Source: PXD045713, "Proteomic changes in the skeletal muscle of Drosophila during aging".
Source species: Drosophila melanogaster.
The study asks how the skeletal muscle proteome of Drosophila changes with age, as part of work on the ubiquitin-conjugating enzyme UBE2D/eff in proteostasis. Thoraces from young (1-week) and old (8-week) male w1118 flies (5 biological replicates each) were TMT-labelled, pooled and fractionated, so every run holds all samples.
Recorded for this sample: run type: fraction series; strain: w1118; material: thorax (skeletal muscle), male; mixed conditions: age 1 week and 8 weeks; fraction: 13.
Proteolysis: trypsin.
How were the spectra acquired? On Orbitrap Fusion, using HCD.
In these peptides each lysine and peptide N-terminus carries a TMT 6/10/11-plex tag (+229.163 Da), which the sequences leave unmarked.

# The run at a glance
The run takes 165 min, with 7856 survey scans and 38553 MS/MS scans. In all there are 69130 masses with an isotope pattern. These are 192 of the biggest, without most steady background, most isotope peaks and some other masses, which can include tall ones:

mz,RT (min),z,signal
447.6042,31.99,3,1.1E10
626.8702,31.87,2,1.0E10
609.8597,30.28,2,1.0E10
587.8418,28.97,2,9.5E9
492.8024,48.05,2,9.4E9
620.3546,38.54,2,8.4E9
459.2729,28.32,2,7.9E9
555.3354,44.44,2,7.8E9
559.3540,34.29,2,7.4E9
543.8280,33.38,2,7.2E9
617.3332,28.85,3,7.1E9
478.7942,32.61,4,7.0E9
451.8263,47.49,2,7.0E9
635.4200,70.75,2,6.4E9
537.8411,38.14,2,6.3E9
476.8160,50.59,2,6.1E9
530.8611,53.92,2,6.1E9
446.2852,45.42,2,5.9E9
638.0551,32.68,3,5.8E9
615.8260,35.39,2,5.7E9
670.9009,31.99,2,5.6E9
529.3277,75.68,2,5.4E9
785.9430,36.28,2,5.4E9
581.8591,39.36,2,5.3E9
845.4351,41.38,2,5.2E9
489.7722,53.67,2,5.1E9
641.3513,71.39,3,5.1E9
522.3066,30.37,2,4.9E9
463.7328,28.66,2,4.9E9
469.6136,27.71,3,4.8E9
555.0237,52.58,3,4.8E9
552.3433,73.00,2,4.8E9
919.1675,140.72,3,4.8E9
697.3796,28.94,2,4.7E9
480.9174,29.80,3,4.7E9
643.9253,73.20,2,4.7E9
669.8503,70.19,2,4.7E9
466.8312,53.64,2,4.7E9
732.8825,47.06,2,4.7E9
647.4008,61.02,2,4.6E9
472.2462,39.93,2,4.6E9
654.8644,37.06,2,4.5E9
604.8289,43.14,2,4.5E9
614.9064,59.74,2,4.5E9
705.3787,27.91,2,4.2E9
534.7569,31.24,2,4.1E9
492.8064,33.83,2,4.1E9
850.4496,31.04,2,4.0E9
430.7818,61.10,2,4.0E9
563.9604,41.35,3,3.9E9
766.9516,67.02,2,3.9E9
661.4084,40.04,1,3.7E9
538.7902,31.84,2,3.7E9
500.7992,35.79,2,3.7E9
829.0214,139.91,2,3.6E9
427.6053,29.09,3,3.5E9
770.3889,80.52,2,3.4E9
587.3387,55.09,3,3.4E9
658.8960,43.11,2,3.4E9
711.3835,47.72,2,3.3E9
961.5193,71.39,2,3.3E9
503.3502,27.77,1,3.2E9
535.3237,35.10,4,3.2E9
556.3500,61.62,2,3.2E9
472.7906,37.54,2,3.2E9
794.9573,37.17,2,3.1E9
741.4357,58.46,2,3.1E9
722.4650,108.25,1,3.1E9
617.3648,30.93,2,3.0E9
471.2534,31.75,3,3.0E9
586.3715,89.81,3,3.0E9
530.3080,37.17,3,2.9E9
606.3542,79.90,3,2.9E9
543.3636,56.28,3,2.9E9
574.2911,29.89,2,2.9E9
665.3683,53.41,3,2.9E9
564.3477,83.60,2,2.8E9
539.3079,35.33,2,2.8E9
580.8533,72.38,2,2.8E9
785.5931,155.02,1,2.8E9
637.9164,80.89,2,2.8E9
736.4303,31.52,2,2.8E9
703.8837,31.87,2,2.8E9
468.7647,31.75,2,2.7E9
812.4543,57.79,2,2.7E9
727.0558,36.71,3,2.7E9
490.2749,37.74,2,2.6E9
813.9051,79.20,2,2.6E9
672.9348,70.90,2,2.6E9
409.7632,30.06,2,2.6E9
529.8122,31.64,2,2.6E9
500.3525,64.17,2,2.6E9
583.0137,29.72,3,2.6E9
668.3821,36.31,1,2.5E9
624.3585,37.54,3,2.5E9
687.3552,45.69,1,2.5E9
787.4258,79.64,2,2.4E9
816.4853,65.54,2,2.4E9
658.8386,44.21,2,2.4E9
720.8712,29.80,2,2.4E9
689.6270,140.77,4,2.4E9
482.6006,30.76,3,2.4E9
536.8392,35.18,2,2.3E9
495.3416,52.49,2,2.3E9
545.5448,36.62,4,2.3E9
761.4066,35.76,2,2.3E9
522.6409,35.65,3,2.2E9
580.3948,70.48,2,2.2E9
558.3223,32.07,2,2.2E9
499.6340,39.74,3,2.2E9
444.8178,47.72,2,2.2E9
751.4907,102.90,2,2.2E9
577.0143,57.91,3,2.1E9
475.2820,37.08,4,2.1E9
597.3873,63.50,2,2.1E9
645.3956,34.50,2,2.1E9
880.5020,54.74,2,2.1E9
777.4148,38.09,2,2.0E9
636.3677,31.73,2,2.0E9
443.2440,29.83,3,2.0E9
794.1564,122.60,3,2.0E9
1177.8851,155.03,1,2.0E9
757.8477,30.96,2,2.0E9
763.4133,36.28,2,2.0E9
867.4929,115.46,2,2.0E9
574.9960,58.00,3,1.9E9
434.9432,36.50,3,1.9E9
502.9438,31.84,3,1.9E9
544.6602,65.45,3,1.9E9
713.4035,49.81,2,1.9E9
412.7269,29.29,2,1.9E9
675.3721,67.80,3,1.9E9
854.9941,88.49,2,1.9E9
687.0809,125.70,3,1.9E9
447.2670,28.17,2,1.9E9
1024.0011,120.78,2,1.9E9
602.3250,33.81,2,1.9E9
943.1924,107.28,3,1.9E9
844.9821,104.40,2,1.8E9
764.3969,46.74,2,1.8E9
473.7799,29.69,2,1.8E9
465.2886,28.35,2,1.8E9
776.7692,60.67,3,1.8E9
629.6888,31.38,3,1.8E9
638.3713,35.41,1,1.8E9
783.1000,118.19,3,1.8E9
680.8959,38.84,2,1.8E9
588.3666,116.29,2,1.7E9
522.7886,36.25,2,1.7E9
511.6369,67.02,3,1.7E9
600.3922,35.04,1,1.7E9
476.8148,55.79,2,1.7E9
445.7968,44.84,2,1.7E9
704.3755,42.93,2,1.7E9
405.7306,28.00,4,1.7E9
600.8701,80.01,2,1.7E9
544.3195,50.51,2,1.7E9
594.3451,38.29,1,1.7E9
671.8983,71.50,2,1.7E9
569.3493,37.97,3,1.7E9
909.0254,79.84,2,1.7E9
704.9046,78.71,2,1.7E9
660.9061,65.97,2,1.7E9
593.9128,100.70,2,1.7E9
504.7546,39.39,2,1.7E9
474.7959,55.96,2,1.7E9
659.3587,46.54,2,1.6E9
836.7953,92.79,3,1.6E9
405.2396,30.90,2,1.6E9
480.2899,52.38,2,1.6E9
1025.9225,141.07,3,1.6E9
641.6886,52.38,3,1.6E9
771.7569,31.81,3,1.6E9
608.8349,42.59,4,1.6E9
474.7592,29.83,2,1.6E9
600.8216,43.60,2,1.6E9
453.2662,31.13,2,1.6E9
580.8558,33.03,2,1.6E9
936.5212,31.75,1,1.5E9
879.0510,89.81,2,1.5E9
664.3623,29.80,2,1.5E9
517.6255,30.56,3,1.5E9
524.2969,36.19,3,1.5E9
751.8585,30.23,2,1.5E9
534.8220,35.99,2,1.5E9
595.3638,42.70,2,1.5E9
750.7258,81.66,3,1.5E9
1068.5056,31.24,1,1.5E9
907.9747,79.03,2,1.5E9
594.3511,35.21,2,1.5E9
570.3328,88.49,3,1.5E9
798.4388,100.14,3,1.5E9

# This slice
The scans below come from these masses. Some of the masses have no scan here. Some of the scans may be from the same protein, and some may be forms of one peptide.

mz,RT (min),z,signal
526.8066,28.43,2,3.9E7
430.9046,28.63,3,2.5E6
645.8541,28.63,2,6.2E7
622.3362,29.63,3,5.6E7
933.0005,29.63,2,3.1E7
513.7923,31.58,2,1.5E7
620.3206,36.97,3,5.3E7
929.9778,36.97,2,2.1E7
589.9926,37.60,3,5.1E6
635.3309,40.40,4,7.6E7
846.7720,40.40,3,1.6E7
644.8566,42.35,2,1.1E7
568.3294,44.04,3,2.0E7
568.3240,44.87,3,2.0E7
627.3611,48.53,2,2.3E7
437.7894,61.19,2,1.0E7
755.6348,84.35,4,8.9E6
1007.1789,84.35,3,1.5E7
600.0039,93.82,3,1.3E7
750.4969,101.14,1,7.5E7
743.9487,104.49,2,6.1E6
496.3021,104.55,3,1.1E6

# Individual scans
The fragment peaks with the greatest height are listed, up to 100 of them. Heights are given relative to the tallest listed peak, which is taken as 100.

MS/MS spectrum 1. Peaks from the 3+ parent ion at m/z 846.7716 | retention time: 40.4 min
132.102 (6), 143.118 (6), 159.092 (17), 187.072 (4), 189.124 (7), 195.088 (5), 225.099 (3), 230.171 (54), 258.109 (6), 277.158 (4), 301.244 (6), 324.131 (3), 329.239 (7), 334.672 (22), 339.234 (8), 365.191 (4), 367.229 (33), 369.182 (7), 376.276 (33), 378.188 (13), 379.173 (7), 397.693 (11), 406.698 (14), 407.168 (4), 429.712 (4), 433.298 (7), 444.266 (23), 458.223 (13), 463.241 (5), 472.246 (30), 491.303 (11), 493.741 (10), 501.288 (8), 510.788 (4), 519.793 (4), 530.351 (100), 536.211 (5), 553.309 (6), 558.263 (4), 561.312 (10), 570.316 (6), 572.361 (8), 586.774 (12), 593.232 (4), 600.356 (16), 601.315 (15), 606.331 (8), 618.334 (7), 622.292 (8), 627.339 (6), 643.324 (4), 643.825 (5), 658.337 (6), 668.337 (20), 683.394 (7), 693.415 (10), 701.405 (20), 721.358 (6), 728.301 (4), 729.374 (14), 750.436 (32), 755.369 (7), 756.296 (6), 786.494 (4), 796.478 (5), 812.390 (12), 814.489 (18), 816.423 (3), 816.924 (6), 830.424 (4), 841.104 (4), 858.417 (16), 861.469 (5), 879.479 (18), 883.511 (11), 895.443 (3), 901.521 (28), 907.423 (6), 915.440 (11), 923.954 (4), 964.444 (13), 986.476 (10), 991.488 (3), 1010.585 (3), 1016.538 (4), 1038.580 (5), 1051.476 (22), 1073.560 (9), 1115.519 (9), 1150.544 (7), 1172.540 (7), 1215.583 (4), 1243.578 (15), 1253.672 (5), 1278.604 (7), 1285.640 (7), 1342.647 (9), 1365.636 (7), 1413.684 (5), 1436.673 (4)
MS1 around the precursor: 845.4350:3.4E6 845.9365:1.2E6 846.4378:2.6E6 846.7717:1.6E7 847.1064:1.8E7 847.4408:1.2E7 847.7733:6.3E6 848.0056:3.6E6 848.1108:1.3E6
Candidates, best first:
#1 VDGVTLSHTNPDGHEGYPGK [0.99]
What each peak is: 187.07 [EG internal], 195.09 [GH internal], 225.10 [SH internal], 230.17 [whole tag], 301.24 [a1], 324.13 [GHE internal], 329.24 [b1], 376.28 [y1], 407.17 [PDGH internal], 433.30 [y2], 444.27 [b2], 501.29 [b3], 510.79 [b8-H2O 2+], 519.79 [b8 2+], 530.35 [y3], 536.21 [PDGHE internal], 561.31 [b9-H2O 2+], 570.32 [b9 2+], 572.36 [a4], 593.23 [PDGHEG internal], 600.36 [b4], 618.33 [b10-H2O 2+], 627.34 [b10 2+], 643.32 [y10 2+], 643.83 [y10 2+ M+1], 683.39 [b5-H2O], 693.42 [y4], 701.41 [b5], 750.44 [y5], 786.49 [a6], 796.48 [b6-H2O], 814.49 [b6], 830.42 [b14 2+], 841.10 [p-NH3 3+], 861.47 [y6-H2O], 879.48 [y6], 883.51 [b7-H2O], 901.52 [b7], 1010.59 [a8], 1016.54 [y7], 1038.58 [b8], 1073.56 [y8], 1253.67 [b10], 1285.64 [y10]

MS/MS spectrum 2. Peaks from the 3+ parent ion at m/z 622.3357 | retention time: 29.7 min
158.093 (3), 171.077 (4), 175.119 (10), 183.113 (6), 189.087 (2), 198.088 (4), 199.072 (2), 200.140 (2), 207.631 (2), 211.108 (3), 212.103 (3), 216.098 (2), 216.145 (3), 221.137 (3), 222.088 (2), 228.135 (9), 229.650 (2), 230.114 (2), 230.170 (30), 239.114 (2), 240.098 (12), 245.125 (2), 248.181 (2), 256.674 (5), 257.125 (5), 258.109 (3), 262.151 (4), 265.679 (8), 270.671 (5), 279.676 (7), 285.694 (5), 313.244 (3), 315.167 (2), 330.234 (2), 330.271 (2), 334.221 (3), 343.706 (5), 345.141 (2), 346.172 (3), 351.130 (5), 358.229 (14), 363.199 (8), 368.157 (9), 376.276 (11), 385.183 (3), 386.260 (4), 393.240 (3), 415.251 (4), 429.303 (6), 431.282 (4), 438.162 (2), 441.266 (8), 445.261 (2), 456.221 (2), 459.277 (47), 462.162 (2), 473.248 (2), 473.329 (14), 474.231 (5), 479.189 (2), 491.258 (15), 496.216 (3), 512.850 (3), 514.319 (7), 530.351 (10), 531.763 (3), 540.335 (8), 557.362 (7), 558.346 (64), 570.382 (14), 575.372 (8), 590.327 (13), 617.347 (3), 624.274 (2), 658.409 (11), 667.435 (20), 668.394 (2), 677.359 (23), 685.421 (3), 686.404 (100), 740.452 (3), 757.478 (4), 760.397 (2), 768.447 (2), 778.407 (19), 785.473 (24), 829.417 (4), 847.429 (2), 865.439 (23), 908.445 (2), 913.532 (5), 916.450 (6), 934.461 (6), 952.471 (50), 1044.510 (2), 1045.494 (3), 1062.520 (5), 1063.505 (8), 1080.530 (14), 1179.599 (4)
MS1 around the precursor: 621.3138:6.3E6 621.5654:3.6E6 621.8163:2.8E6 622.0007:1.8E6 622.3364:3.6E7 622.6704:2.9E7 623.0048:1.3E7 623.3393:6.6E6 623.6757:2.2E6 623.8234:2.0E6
Candidates, best first:
#1 QTVQVQSSTSVQTSR [0.99]
What each peak is: 158.09 [y1-NH3], 171.08 [ST-H2O internal], 175.12 [y1], 189.09 [ST internal], 198.09 [QS-H2O internal], 200.14 [VQ-CO internal], 212.10 [QT-H2O internal], 216.10 [QS internal], 228.14 [VQ internal], 230.11 [QT internal], 230.17 [whole tag], 245.13 [y2-NH3], 262.15 [y2], 315.17 [VQS internal], 330.23 [a1], 346.17 [y3-NH3], 358.23 [b1], 363.20 [y3], 431.28 [a2], 441.27 [b2-H2O], 459.28 [b2], 473.25 [y4-H2O], 474.23 [y4-NH3], 491.26 [y4], 530.35 [a3], 531.76 [y10-H2O 2+], 540.34 [b3-H2O], 558.35 [b3], 590.33 [y5], 658.41 [a4], 668.39 [b4-H2O], 677.36 [y6], 686.40 [b4], 757.48 [a5], 760.40 [y7-H2O], 768.45 [b5-NH3], 778.41 [y7], 785.47 [b5], 847.43 [y8-H2O], 865.44 [y8], 913.53 [b6], 934.46 [y9-H2O], 952.47 [y9], 1062.52 [y10-H2O], 1063.51 [y10-NH3], 1080.53 [y10], 1179.60 [y11]

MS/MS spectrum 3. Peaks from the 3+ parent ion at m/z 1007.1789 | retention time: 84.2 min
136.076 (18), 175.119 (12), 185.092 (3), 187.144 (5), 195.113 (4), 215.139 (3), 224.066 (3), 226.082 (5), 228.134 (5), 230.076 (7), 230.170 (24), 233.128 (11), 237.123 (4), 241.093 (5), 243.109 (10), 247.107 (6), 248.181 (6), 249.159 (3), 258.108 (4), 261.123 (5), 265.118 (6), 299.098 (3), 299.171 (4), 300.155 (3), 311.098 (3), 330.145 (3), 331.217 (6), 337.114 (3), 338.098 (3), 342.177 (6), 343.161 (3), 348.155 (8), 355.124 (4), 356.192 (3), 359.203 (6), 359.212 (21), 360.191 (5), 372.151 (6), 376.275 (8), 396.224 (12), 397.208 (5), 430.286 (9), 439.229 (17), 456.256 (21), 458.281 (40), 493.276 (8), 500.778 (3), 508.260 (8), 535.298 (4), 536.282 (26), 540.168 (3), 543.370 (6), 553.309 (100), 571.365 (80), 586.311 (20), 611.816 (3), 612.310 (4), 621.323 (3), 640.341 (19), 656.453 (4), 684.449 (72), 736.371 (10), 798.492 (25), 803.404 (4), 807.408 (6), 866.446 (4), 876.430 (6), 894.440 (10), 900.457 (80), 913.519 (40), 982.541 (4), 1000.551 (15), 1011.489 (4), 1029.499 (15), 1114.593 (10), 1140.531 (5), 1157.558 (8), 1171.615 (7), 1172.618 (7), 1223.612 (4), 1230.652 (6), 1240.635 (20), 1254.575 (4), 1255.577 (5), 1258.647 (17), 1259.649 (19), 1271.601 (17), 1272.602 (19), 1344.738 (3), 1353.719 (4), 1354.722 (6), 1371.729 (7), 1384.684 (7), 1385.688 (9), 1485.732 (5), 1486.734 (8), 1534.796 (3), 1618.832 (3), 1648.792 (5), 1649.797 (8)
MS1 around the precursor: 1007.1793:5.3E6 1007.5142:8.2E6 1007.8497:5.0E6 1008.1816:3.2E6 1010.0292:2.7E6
Candidates, best first:
#1 EVLINDSNGSIYTLNQEPYSPPPSR [0.99]
What each peak is: 136.08 [immonium Y], 175.12 [y1], 185.09 [SP internal], 187.14 [TL-CO internal], 195.11 [PP internal], 215.14 [TL internal], 228.13 [IN internal], 230.08 [ND internal], 230.17 [whole tag], 233.13 [PY-CO internal], 237.12 [YT-CO internal], 243.11 [NQ internal], 247.11 [YT-H2O internal], 258.11 [QE internal], 261.12 [PY internal], 265.12 [YT internal], 330.15 [PYS-H2O internal], 331.22 [a1], 342.18 [y3-NH3], 343.16 [IND internal], 348.16 [PYS internal], 356.19 [LNQ internal], 359.20 [y3], 359.21 [b1], 372.15 [NQE internal], 430.29 [a2], 439.23 [y4-NH3], 456.26 [y4], 458.28 [b2], 535.30 [y5-H2O], 536.28 [y5-NH3], 543.37 [a3], 553.31 [y5], 571.37 [b3], 640.34 [y6], 656.45 [a4], 684.45 [b4], 798.49 [b5], 803.40 [y7], 900.46 [y8], 913.52 [b6], 982.54 [b7-H2O], 1000.55 [b7], 1011.49 [y9-H2O], 1029.50 [y9], 1114.59 [b8], 1140.53 [y10-NH3], 1157.56 [y10], 1171.62 [b9], 1172.62 [b9 M+1], 1230.65 [a10], 1240.64 [b10-H2O], 1254.58 [y11-NH3], 1255.58 [y11-NH3 M+1], 1258.65 [b10], 1259.65 [b10 M+1], 1271.60 [y11], 1272.60 [y11 M+1], 1353.72 [b11-H2O], 1354.72 [b11-H2O M+1], 1371.73 [b11], 1384.68 [y12], 1385.69 [y12 M+1], 1485.73 [y13], 1486.73 [y13 M+1], 1534.80 [b12], 1648.79 [y14], 1649.80 [y14 M+1]

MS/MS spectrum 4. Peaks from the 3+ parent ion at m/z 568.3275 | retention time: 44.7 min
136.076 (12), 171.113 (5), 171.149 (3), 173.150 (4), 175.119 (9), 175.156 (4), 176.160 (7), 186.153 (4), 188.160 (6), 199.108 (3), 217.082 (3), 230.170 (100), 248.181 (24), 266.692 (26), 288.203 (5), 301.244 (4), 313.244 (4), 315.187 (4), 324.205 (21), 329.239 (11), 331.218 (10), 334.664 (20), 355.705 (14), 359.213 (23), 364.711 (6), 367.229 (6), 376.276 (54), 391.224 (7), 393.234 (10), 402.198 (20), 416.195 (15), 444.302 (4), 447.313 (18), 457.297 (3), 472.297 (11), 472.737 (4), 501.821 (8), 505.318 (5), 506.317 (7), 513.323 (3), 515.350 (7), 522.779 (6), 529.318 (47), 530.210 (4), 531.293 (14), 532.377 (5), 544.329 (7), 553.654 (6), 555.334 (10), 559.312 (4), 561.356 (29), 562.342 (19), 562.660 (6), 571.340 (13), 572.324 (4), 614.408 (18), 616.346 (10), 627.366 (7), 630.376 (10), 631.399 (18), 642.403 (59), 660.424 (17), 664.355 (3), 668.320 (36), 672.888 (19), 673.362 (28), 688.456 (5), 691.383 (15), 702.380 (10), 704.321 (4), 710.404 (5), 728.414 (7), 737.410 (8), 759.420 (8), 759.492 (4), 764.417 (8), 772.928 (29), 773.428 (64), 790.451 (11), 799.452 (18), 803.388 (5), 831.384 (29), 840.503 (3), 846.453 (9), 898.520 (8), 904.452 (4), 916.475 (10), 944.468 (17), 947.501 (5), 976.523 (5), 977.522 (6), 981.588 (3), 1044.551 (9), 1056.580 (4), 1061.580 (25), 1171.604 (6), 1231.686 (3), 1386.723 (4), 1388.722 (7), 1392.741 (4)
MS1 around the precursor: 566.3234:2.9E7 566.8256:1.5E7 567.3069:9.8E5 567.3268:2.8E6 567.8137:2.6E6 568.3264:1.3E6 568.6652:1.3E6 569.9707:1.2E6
Candidates, best first:
#1 ELGLPTSEDRK [0.99]
What each peak is: 230.17 [whole tag], 266.69 [y2 2+], 324.21 [y3 2+], 331.22 [a1], 359.21 [b1], 376.28 [y1], 444.30 [a2], 472.30 [b2], 515.35 [y2-NH3], 522.78 [y7-NH3 2+], 529.32 [b3], 530.21 [PTSED internal], 531.29 [y7 2+], 532.38 [y2], 614.41 [a4], 616.35 [y9 2+], 630.38 [y3-NH3], 642.40 [b4], 664.36 [b10 2+], 672.89 [y10 2+], 759.42 [y4-NH3], 840.50 [b6], 846.45 [y5-NH3], 947.50 [y6-NH3], 1044.55 [y7-NH3], 1056.58 [b8], 1061.58 [y7], 1171.60 [b9], 1231.69 [y9]

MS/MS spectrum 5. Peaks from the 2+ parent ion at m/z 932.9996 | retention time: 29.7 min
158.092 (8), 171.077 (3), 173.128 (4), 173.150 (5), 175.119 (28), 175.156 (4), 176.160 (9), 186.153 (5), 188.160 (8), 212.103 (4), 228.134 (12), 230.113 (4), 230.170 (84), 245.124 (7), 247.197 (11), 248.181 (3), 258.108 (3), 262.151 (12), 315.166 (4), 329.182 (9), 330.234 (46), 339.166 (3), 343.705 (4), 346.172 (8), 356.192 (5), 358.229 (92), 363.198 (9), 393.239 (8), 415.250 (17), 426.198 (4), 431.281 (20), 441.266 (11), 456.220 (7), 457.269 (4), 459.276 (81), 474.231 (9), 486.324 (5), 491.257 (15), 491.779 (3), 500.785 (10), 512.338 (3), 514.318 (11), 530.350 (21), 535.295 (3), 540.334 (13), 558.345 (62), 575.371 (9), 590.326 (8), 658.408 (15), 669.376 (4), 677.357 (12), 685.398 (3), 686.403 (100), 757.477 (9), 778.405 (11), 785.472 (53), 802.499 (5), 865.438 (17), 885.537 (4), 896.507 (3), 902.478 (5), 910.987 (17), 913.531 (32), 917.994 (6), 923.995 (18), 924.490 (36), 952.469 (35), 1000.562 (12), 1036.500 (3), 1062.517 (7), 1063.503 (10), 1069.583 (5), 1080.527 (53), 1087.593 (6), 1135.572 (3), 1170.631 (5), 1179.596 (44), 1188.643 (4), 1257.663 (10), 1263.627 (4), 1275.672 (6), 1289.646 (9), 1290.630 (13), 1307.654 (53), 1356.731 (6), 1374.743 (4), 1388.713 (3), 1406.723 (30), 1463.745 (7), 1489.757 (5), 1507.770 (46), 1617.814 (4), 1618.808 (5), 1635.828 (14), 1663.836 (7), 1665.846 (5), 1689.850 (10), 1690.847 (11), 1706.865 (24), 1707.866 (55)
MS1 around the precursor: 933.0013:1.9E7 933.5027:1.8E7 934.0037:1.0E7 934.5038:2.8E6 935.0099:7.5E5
The same neutral mass as scan 2, at another charge and at about the same time. Recurring here: scan 2's y4, y5, y6, y7, y8, y9, y10 and y11.
Candidates, best first:
#1 QTVQVQSSTSVQTSR [0.99]
What each peak is: 158.09 [y1-NH3], 175.12 [y1], 212.10 [QT-H2O internal], 228.13 [VQ internal], 230.11 [QT internal], 230.17 [whole tag], 245.12 [y2-NH3], 262.15 [y2], 315.17 [VQS internal], 329.18 [TVQ internal], 330.23 [a1], 346.17 [y3-NH3], 356.19 [QVQ internal], 358.23 [b1], 363.20 [y3], 431.28 [a2], 441.27 [b2-H2O], 459.28 [b2], 474.23 [y4-NH3], 491.26 [y4], 530.35 [a3], 540.33 [b3-H2O], 558.35 [b3], 590.33 [y5], 658.41 [a4], 669.38 [b4-NH3], 677.36 [y6], 686.40 [b4], 757.48 [a5], 778.41 [y7], 785.47 [b5], 865.44 [y8], 885.54 [a6], 896.51 [b6-NH3], 913.53 [b6], 924.00 [p-H2O 2+], 924.49 [p-NH3 2+], 952.47 [y9], 1000.56 [b7], 1062.52 [y10-H2O], 1063.50 [y10-NH3], 1069.58 [b8-H2O], 1080.53 [y10], 1087.59 [b8], 1170.63 [b9-H2O], 1179.60 [y11], 1188.64 [b9], 1257.66 [b10-H2O], 1275.67 [b10], 1289.65 [y12-H2O], 1290.63 [y12-NH3], 1307.65 [y12], 1356.73 [b11-H2O], 1374.74 [b11], 1388.71 [y13-H2O], 1406.72 [y13], 1489.76 [y14-H2O], 1507.77 [y14]

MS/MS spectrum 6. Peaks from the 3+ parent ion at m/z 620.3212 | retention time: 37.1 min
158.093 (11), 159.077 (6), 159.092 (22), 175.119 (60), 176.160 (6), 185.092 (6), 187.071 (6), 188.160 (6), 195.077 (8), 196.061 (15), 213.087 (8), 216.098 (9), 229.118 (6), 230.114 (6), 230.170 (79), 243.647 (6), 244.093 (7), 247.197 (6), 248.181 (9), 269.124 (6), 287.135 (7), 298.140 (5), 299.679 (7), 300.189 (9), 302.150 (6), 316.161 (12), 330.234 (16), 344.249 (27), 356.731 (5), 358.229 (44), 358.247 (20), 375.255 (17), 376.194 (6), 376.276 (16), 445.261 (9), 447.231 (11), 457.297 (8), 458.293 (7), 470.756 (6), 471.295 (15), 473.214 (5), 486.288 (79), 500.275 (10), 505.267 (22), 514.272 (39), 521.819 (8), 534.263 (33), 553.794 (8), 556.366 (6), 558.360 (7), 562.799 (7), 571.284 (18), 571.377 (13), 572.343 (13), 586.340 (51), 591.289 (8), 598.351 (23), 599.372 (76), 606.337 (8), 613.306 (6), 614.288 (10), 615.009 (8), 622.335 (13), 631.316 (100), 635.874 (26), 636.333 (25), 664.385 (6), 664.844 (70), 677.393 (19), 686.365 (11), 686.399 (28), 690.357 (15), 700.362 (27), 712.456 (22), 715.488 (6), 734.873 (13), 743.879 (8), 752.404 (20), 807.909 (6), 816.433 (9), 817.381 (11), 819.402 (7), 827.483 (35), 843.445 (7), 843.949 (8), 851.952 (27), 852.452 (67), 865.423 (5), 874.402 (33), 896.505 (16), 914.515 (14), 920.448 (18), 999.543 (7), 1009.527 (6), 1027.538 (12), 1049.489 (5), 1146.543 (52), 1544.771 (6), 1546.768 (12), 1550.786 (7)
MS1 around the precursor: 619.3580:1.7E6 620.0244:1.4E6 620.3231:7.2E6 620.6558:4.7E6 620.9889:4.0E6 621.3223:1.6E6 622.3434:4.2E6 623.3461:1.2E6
Candidates, best first:
#1 QQLLDSAGGEPSASNR [0.99]
What each peak is: 158.09 [y1-NH3], 175.12 [y1], 216.10 [SAG internal], 230.17 [whole tag], 244.09 [GGE internal], 316.16 [y6 2+], 330.23 [a1], 358.23 [b1], 376.19 [y3], 447.23 [y4], 458.29 [a2], 486.29 [b2], 534.26 [y5], 571.38 [a3], 599.37 [b3], 613.31 [y6-H2O], 614.29 [y6-NH3], 631.32 [y6], 712.46 [b4], 817.38 [y8], 827.48 [b5], 874.40 [y9], 896.51 [b6-H2O], 914.52 [b6]

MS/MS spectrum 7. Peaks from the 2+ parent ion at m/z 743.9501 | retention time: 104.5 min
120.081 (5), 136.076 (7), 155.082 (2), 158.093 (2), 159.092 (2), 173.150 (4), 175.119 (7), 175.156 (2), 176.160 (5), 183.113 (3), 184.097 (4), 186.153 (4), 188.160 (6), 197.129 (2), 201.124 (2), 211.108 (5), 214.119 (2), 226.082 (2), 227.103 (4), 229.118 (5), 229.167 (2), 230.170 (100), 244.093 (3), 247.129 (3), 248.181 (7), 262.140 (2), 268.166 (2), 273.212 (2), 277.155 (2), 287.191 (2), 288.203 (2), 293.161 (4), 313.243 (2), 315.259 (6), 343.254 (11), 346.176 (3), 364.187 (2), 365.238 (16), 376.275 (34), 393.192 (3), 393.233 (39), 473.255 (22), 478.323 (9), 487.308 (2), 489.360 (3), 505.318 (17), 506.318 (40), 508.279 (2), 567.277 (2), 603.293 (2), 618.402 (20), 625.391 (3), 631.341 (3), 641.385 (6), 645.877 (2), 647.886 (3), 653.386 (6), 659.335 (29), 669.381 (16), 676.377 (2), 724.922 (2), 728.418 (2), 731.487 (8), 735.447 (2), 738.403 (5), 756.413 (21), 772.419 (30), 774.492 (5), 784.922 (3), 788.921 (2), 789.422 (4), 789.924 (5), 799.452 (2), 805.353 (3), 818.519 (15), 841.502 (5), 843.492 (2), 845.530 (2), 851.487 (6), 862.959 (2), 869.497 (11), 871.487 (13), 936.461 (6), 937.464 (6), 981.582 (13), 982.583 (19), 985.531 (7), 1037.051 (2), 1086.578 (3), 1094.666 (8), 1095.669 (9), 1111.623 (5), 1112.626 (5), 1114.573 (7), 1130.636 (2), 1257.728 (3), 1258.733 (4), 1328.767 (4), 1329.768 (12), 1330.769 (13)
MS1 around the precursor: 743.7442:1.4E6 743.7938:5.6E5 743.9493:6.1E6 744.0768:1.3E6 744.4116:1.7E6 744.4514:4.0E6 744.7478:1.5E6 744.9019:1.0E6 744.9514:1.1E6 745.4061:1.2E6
Candidates, best first:
#1 YLYSILEK [0.99]
What each peak is: 136.08 [immonium Y], 183.11 [SI-H2O internal], 201.12 [SI internal], 230.17 [whole tag], 277.16 [LY internal], 346.18 [LYS-H2O internal], 364.19 [LYS internal], 365.24 [a1], 376.28 [y1], 393.23 [b1], 478.32 [a2], 487.31 [y2-H2O], 505.32 [y2], 506.32 [b2], 618.40 [y3], 641.39 [a3], 669.38 [b3], 728.42 [a4], 731.49 [y4], 738.40 [b4-H2O], 756.41 [b4], 818.52 [y5], 841.50 [a5], 851.49 [b5-H2O], 869.50 [b5], 981.58 [y6], 982.58 [b6], 1094.67 [y7], 1095.67 [y7 M+1], 1111.62 [b7], 1112.63 [b7 M+1]

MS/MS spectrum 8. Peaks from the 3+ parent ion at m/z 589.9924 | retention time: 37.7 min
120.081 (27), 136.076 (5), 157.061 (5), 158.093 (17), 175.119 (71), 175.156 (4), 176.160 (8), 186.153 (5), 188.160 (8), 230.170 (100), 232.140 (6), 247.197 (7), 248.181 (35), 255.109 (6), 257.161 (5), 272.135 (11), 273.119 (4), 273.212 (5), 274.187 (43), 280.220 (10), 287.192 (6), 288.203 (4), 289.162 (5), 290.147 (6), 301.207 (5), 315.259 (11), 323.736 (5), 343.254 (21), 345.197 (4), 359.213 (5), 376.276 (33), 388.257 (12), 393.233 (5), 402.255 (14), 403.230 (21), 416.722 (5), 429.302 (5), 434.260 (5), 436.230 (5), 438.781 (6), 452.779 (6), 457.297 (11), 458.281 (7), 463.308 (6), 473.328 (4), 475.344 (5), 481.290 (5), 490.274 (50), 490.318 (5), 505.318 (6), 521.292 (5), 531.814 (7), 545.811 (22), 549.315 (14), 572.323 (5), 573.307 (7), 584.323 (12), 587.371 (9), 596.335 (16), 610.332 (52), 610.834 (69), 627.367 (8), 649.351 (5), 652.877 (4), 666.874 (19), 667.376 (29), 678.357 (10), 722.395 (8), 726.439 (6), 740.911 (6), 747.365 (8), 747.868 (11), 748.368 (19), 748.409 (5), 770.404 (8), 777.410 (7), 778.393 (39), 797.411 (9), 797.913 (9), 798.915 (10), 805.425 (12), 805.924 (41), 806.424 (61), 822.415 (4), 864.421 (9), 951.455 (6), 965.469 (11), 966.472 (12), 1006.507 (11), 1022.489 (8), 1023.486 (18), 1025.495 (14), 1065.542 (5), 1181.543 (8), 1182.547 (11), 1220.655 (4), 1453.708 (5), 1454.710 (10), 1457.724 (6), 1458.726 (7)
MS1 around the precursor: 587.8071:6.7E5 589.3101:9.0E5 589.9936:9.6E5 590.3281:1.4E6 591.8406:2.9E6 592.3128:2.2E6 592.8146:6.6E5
Candidates, best first:
#1 KSETGEELFNR [0.99]
What each peak is: 120.08 [immonium F], 158.09 [y1-NH3], 175.12 [y1], 230.17 [whole tag], 272.14 [y2-NH3], 289.16 [y2], 402.26 [b3 2+], 436.23 [y3], 452.78 [b4 2+], 481.29 [b5 2+], 545.81 [b6 2+], 549.32 [y4], 584.32 [p-NH3 3+], 610.33 [b7 2+], 610.83 [b7 2+ M+1], 666.87 [b8 2+], 667.38 [b8 2+ M+1], 678.36 [y5], 864.42 [y7], 965.47 [y8], 966.47 [y8 M+1], 1181.54 [y10], 1182.55 [y10 M+1]

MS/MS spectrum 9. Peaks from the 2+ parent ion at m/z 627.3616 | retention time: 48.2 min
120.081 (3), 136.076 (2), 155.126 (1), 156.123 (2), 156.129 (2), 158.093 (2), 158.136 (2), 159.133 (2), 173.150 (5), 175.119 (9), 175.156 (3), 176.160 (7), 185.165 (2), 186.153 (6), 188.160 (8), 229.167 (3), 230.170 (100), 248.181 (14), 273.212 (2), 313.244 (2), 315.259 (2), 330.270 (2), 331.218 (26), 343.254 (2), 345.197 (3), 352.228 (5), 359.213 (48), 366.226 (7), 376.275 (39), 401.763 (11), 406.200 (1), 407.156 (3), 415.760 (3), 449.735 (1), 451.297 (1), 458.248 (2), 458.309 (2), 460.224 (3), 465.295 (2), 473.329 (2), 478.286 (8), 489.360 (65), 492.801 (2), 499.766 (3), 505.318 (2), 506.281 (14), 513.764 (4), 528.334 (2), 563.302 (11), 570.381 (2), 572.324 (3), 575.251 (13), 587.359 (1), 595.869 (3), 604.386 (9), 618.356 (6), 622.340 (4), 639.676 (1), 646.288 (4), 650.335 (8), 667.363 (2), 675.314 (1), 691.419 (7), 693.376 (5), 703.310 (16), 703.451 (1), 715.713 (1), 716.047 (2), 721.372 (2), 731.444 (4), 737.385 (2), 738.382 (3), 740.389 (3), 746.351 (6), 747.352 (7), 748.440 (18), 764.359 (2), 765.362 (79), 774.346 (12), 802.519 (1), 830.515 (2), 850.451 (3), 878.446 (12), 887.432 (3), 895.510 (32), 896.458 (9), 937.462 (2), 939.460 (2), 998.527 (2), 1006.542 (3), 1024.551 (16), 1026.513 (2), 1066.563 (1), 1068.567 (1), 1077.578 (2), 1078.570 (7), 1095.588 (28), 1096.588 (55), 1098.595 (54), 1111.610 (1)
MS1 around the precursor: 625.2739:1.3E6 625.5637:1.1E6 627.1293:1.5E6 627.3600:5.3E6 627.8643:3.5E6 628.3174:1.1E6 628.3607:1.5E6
Candidates, best first:
#1 EFGSDLK [0.99]
What each peak is: 120.08 [immonium F], 230.17 [whole tag], 331.22 [a1], 359.21 [b1], 376.28 [y1], 407.16 [FGSD internal], 478.29 [a2], 489.36 [y2], 506.28 [b2], 563.30 [b3], 587.36 [y3-NH3], 604.39 [y3], 618.36 [p-H2O 2+], 622.34 [a4], 650.34 [b4], 691.42 [y4], 747.35 [b5-H2O], 748.44 [y5], 765.36 [b5], 850.45 [a6], 878.45 [b6], 895.51 [y6]

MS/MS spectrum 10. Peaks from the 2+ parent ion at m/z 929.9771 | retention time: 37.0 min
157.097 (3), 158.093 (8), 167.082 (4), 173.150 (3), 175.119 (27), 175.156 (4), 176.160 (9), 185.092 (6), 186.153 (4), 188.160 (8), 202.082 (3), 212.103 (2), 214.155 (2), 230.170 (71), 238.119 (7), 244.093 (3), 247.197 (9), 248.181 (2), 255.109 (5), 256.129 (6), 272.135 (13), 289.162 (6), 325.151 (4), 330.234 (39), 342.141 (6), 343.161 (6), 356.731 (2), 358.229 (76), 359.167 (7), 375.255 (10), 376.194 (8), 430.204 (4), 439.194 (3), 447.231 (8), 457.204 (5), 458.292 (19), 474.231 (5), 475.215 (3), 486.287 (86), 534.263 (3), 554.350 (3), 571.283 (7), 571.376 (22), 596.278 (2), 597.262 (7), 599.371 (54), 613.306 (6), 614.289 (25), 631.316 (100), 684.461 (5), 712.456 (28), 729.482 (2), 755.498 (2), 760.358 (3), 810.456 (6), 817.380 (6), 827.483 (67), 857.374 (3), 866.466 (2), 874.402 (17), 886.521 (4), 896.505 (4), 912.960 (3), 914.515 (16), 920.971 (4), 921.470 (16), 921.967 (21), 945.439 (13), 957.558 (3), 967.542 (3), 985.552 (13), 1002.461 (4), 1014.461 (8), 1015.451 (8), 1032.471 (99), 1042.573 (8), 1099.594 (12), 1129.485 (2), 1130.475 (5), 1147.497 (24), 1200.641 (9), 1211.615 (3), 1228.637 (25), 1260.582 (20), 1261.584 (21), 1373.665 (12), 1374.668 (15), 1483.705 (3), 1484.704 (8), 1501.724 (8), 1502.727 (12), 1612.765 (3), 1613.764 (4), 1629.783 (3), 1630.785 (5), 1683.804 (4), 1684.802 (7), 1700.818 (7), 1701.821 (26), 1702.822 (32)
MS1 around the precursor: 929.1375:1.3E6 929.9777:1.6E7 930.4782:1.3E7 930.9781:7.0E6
Same neutral mass as scan 6, in a different charge state and at about the same time. Shared peaks include that scan's b6, y1, y3, y4, y5, y6, y8 and y9.
Candidates, best first:
#1 QQLLDSAGGEPSASNR [0.99]
What each peak is: 157.10 [PS-CO internal], 158.09 [y1-NH3], 167.08 [PS-H2O internal], 175.12 [y1], 185.09 [PS internal], 202.08 [SN internal], 230.17 [whole tag], 238.12 [PSA-H2O internal], 244.09 [GGE internal], 256.13 [PSA internal], 272.14 [y2-NH3], 289.16 [y2], 330.23 [a1], 343.16 [PSAS internal], 358.23 [b1], 359.17 [y3-NH3], 376.19 [y3], 430.20 [y4-NH3], 447.23 [y4], 457.20 [PSASN internal], 458.29 [a2], 486.29 [b2], 534.26 [y5], 571.38 [a3], 599.37 [b3], 613.31 [y6-H2O], 614.29 [y6-NH3], 631.32 [y6], 684.46 [a4], 712.46 [b4], 760.36 [y7], 810.46 [b5-NH3], 817.38 [y8], 827.48 [b5], 857.37 [y9-NH3], 874.40 [y9], 886.52 [a6], 896.51 [b6-H2O], 914.52 [b6], 920.97 [p-H2O 2+], 921.47 [p-NH3 2+], 921.97 [p-NH3 2+ M+1], 945.44 [y10], 957.56 [a7], 967.54 [b7-H2O], 985.55 [b7], 1014.46 [y11-H2O], 1015.45 [y11-NH3], 1032.47 [y11], 1042.57 [b8], 1099.59 [b9], 1129.49 [y12-H2O], 1130.48 [y12-NH3], 1147.50 [y12], 1200.64 [a10], 1211.62 [b10-NH3], 1228.64 [b10], 1260.58 [y13], 1261.58 [y13 M+1], 1373.67 [y14], 1374.67 [y14 M+1], 1483.71 [y15-H2O], 1484.70 [y15-NH3], 1501.72 [y15], 1502.73 [y15 M+1]

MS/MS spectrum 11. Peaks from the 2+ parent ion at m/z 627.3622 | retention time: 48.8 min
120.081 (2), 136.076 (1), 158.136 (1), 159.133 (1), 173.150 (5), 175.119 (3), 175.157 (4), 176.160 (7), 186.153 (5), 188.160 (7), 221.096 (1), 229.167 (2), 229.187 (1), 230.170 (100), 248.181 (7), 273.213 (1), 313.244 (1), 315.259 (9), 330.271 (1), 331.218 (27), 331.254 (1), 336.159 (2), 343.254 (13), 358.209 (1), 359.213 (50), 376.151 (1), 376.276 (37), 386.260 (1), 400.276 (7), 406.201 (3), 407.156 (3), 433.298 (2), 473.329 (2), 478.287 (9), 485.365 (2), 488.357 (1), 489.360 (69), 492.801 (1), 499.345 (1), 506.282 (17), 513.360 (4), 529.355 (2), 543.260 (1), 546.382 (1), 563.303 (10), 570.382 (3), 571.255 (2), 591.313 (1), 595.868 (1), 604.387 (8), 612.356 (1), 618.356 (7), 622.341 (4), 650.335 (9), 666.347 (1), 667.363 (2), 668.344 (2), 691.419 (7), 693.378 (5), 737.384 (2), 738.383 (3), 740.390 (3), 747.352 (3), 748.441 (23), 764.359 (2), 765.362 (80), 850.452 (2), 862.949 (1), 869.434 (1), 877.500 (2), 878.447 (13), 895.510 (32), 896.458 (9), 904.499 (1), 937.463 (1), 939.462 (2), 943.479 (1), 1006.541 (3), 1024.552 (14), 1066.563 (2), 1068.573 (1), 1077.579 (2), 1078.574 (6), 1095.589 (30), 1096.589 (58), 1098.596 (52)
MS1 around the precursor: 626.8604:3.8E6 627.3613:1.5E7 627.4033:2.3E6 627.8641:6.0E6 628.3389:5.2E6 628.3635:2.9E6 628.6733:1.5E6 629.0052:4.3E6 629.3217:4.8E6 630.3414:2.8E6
The same precursor as scan 9. The peaks in common include that scan's b5, b6, y1, y2, y3, y4, y5 and y6.
Candidates, best first:
#1 EFGSDLK [0.99]
What each peak is: 120.08 [immonium F], 230.17 [whole tag], 331.22 [a1], 359.21 [b1], 376.28 [y1], 407.16 [FGSD internal], 478.29 [a2], 489.36 [y2], 506.28 [b2], 563.30 [b3], 604.39 [y3], 618.36 [p-H2O 2+], 622.34 [a4], 650.34 [b4], 691.42 [y4], 747.35 [b5-H2O], 748.44 [y5], 765.36 [b5], 850.45 [a6], 877.50 [y6-H2O], 878.45 [b6], 895.51 [y6]

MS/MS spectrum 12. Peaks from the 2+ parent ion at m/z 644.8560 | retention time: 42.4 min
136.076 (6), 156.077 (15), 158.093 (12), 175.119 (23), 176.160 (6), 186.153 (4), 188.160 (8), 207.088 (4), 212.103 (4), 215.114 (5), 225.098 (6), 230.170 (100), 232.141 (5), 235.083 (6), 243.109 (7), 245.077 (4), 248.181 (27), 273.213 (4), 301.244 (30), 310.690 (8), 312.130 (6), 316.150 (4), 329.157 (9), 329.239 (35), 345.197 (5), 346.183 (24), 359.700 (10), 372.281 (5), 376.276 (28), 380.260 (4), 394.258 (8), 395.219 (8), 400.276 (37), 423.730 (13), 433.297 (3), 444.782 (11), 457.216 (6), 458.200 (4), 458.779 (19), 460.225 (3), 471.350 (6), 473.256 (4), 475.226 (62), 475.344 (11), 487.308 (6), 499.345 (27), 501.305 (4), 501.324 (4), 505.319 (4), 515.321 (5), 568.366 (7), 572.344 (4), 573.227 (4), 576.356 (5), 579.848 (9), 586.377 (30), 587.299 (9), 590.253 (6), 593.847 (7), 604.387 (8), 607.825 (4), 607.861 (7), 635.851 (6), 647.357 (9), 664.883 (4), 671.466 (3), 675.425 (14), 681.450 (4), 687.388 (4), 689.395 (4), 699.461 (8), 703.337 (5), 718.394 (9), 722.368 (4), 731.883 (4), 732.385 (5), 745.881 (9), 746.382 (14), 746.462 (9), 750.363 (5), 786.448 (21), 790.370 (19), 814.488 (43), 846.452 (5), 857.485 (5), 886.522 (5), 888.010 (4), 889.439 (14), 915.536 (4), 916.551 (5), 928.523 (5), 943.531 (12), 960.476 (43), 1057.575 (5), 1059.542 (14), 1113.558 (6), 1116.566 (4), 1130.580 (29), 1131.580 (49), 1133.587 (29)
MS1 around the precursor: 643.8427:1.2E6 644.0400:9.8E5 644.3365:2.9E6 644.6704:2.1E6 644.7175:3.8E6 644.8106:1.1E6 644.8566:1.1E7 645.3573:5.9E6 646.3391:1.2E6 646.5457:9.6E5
Candidates, best first:
#1 VAVSLDENGR [0.99]
What each peak is: 158.09 [y1-NH3], 175.12 [y1], 215.11 [y2-NH3], 230.17 [whole tag], 232.14 [y2], 245.08 [DE internal], 301.24 [a1], 316.15 [SLD internal], 329.16 [y3-NH3], 329.24 [b1], 346.18 [y3], 372.28 [a2], 400.28 [b2], 457.22 [y4-H2O], 458.20 [y4-NH3], 471.35 [a3], 475.23 [y4], 499.35 [b3], 568.37 [b4-H2O], 573.23 [y5-NH3], 586.38 [b4], 590.25 [y5], 635.85 [p-H2O 2+], 671.47 [a5], 681.45 [b5-H2O], 699.46 [b5], 703.34 [y6], 790.37 [y7], 814.49 [b6], 889.44 [y8], 915.54 [a7], 943.53 [b7], 960.48 [y9], 1057.58 [b8]

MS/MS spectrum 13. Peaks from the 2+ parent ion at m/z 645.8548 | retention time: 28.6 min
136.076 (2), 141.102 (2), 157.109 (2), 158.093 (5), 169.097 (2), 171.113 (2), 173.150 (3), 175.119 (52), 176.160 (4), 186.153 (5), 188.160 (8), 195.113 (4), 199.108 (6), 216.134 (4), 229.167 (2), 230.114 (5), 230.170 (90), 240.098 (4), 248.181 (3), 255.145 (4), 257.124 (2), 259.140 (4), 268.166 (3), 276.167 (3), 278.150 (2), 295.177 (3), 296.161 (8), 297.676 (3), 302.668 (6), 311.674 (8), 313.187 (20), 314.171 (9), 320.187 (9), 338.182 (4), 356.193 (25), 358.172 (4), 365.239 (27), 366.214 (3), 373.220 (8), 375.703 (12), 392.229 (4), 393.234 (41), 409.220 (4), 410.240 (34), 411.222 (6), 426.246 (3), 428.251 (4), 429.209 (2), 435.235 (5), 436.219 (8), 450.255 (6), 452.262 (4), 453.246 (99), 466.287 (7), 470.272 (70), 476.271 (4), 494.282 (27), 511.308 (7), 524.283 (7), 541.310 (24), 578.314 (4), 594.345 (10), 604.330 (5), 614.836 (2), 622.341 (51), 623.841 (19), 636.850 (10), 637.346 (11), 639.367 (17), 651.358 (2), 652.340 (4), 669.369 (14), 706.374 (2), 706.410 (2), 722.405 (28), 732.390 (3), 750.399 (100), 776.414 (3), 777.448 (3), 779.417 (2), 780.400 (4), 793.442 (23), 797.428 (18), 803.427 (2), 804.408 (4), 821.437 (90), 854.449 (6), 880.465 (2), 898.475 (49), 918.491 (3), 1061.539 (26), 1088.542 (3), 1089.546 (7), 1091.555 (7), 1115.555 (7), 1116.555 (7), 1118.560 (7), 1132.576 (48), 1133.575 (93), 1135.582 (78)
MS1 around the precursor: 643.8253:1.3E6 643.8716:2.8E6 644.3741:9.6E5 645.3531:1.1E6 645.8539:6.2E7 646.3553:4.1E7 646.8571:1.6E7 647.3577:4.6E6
Candidates, best first:
#1 YTQQAPPTR [0.99]
What each peak is: 136.08 [immonium Y], 141.10 [AP-CO internal], 157.11 [y1-H2O], 158.09 [y1-NH3], 169.10 [AP internal], 171.11 [PT-CO internal], 175.12 [y1], 195.11 [PP internal], 199.11 [PT internal], 230.11 [TQ internal], 230.17 [whole tag], 257.12 [QQ internal], 259.14 [y2-NH3], 276.17 [y2], 278.15 [PPT-H2O internal], 296.16 [PPT internal], 356.19 [y3-NH3], 358.17 [TQQ internal], 365.24 [a1], 373.22 [y3], 393.23 [b1], 429.21 [TQQA internal], 452.26 [y4-H2O], 453.25 [y4-NH3], 466.29 [a2], 470.27 [y4], 476.27 [b2-H2O], 494.28 [b2], 524.28 [y5-NH3], 541.31 [y5], 594.35 [a3], 604.33 [b3-H2O], 622.34 [b3], 636.85 [p-H2O 2+], 637.35 [p-NH3 2+], 651.36 [y6-H2O], 652.34 [y6-NH3], 669.37 [y6], 722.41 [a4], 732.39 [b4-H2O], 750.40 [b4], 779.42 [y7-H2O], 780.40 [y7-NH3], 793.44 [a5], 797.43 [y7], 803.43 [b5-H2O], 804.41 [b5-NH3], 821.44 [b5], 880.47 [y8-H2O], 898.48 [y8], 918.49 [b6]

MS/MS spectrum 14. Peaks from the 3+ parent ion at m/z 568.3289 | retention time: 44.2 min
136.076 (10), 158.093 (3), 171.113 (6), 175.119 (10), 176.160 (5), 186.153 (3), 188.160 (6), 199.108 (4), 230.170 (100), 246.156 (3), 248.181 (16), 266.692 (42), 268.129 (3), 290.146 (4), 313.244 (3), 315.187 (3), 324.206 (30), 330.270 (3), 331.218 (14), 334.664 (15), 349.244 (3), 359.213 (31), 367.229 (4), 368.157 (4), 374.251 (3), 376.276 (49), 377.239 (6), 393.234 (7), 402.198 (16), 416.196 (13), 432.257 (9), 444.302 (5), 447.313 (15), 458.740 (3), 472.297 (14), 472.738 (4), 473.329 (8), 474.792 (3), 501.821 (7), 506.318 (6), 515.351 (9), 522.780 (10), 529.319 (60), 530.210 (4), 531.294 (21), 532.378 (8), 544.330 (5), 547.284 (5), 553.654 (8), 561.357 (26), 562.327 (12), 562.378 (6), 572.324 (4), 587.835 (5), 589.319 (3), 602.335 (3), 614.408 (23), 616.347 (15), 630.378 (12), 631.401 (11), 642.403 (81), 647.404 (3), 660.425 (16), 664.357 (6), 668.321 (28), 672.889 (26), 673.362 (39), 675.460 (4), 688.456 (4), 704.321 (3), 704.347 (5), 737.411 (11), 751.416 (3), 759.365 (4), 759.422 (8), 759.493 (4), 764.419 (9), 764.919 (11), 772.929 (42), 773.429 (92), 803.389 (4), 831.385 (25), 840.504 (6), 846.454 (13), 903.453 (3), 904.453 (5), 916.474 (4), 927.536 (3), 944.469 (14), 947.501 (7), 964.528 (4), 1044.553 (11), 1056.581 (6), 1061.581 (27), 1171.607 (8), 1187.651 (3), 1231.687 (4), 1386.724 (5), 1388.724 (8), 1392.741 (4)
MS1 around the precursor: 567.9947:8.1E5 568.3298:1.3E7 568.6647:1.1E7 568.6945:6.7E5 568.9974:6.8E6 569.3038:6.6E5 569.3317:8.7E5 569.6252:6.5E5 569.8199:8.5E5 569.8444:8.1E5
The same precursor as scan 4 and at about the same time. The peaks in common include scan 4's y2, y2 2+, y3 2+, y7, y7 2+, y9, y9 2+ and y10 2+.
Candidates, best first:
#1 ELGLPTSEDRK [0.99]
What each peak is: 171.11 [LG internal], 199.11 [PT internal], 230.17 [whole tag], 266.69 [y2 2+], 324.21 [y3 2+], 331.22 [a1], 359.21 [b1], 376.28 [y1], 444.30 [a2], 472.30 [b2], 515.35 [y2-NH3], 522.78 [y7-NH3 2+], 529.32 [b3], 530.21 [PTSED internal], 531.29 [y7 2+], 532.38 [y2], 562.33 [p-H2O 3+], 587.84 [y8 2+], 614.41 [a4], 616.35 [y9 2+], 630.38 [y3-NH3], 642.40 [b4], 647.40 [y3], 664.36 [b10 2+], 672.89 [y10 2+], 759.42 [y4-NH3], 840.50 [b6], 846.45 [y5-NH3], 927.54 [b7], 947.50 [y6-NH3], 964.53 [y6], 1044.55 [y7-NH3], 1056.58 [b8], 1061.58 [y7], 1171.61 [b9], 1231.69 [y9]

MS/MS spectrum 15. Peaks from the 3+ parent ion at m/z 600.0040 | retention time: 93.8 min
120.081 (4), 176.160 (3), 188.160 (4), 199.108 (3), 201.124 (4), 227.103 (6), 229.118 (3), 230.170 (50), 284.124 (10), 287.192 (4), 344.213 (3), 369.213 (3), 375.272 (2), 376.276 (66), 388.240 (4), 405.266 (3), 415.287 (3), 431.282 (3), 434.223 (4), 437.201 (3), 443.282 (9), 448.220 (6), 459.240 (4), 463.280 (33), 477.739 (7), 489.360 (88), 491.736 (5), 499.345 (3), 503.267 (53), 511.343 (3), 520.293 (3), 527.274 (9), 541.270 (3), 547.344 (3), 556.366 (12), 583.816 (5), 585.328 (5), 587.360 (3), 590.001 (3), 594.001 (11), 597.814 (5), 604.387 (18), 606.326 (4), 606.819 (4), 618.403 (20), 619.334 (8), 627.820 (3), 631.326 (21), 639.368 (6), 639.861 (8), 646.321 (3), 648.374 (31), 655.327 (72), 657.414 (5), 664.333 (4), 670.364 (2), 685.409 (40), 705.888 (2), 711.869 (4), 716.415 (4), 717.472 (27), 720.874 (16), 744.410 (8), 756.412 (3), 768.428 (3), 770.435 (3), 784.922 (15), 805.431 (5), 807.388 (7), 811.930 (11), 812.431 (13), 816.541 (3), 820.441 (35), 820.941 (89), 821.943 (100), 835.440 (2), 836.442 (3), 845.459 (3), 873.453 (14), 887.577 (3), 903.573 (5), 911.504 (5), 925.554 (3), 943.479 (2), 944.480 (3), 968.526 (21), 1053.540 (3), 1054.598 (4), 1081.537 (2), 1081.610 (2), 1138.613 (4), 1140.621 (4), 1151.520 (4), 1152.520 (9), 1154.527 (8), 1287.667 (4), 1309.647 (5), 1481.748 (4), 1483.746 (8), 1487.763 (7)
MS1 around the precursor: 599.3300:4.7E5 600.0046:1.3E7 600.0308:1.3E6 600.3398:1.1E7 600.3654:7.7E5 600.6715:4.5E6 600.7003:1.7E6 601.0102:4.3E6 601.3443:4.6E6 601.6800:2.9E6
Candidates, best first:
#1 TGDYASLSGIDLK [0.95]
What each peak is: 230.17 [whole tag], 376.28 [y1], 388.24 [b2], 489.36 [y2], 503.27 [b3], 587.36 [y3-NH3], 594.00 [p-H2O 3+], 604.39 [y3], 639.37 [y10-H2O 2+], 639.86 [y10-NH3 2+], 648.37 [y10 2+], 705.89 [y11 2+], 717.47 [y4], 1053.54 [a9], 1081.54 [b9], 1309.65 [b11]
Likely interfering peptide: GGVLEPEGIVEIK (3+, m/z 600.03): 344.21 [b2], 443.28 [b3], 556.37 [b4], 618.40 [y3], 685.41 [b5], 887.58 [y6], 911.50 [b7], 968.53 [b8], 1081.61 [b9]

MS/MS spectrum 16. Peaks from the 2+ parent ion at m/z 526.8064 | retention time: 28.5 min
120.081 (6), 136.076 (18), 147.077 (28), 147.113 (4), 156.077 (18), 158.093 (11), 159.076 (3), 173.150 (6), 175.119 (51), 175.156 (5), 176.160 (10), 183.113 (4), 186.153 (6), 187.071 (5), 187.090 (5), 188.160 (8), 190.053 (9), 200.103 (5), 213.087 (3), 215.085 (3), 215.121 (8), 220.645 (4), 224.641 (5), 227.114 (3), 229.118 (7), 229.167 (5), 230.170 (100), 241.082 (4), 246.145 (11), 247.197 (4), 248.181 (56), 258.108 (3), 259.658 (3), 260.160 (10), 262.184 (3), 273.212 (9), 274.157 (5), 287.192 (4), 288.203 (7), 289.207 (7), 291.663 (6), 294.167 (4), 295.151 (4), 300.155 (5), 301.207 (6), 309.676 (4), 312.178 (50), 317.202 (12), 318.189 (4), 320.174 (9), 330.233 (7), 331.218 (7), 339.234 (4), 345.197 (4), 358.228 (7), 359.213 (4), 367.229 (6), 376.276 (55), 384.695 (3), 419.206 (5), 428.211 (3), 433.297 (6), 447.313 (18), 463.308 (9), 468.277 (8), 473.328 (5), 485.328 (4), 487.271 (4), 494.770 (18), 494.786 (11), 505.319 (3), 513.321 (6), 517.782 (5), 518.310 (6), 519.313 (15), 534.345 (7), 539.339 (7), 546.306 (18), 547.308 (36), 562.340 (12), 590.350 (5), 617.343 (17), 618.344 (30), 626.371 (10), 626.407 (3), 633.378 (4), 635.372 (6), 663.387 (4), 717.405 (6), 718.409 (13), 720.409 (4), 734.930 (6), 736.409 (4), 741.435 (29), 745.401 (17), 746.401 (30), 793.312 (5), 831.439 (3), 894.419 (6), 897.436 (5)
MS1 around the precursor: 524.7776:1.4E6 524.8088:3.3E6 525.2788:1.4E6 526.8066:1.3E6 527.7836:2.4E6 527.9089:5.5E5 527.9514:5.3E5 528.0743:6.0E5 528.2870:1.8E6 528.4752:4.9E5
Candidates, best first:
#1 SPVIDHR [0.30]
What each peak is: 158.09 [y1-NH3], 175.12 [y1], 230.17 [whole tag], 289.21 [a1], 294.17 [y2-H2O], 295.15 [y2-NH3], 312.18 [y2], 317.20 [b1], 485.33 [a3], 513.32 [b3], 626.41 [b4], 736.41 [y6], 741.44 [b5]

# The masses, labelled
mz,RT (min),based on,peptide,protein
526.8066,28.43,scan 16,SPVIDHR (only a guess),"eIF4G1, if the peptide is right"
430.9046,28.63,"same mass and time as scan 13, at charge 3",YTQQAPPTR,eIF4G1
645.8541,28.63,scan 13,YTQQAPPTR,eIF4G1
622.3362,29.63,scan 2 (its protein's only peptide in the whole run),QTVQVQSSTSVQTSR,dokb (rests on one peptide)
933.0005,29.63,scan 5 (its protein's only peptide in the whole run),QTVQVQSSTSVQTSR,dokb (rests on one peptide)
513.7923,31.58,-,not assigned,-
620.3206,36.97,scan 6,QQLLDSAGGEPSASNR,nudC
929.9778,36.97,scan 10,QQLLDSAGGEPSASNR,nudC
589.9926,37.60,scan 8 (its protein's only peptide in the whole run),KSETGEELFNR,scrib (rests on one peptide)
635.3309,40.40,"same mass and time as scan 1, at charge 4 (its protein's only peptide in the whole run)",VDGVTLSHTNPDGHEGYPGK,Galactose mutarotase (C5WLR2) (rests on one peptide)
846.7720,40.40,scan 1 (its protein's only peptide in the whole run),VDGVTLSHTNPDGHEGYPGK,Galactose mutarotase (C5WLR2) (rests on one peptide)
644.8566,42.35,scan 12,VAVSLDENGR,RNA-binding protein NOB1 (Q9W2Y4)
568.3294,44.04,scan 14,ELGLPTSEDRK,nudC
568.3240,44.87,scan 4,ELGLPTSEDRK,nudC
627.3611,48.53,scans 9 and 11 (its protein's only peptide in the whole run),EFGSDLK,stnB (rests on one peptide)
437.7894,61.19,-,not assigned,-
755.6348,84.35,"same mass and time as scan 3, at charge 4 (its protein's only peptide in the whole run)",EVLINDSNGSIYTLNQEPYSPPPSR,snu (rests on one peptide)
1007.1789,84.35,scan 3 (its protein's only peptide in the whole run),EVLINDSNGSIYTLNQEPYSPPPSR,snu (rests on one peptide)
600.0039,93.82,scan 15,TGDYASLSGIDLK,RNA-binding protein NOB1 (Q9W2Y4)
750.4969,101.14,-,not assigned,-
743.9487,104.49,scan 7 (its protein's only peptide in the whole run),YLYSILEK,ema (rests on one peptide)
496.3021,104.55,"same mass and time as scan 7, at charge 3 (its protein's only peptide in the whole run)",YLYSILEK,ema (rests on one peptide)

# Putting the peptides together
- Scans 4, 6, 10 and 14: 2 peptides of Nuclear migration protein nudC (nudC, Q9VVA6). These scans cover residues 123-138 and 299-309 of its 332 residues.
- Scans 12 and 15: 2 peptides of RNA-binding protein NOB1 (Dmel\CG2972, Q9W2Y4). These scans cover residues 77-89 and 355-364 of its 472 residues.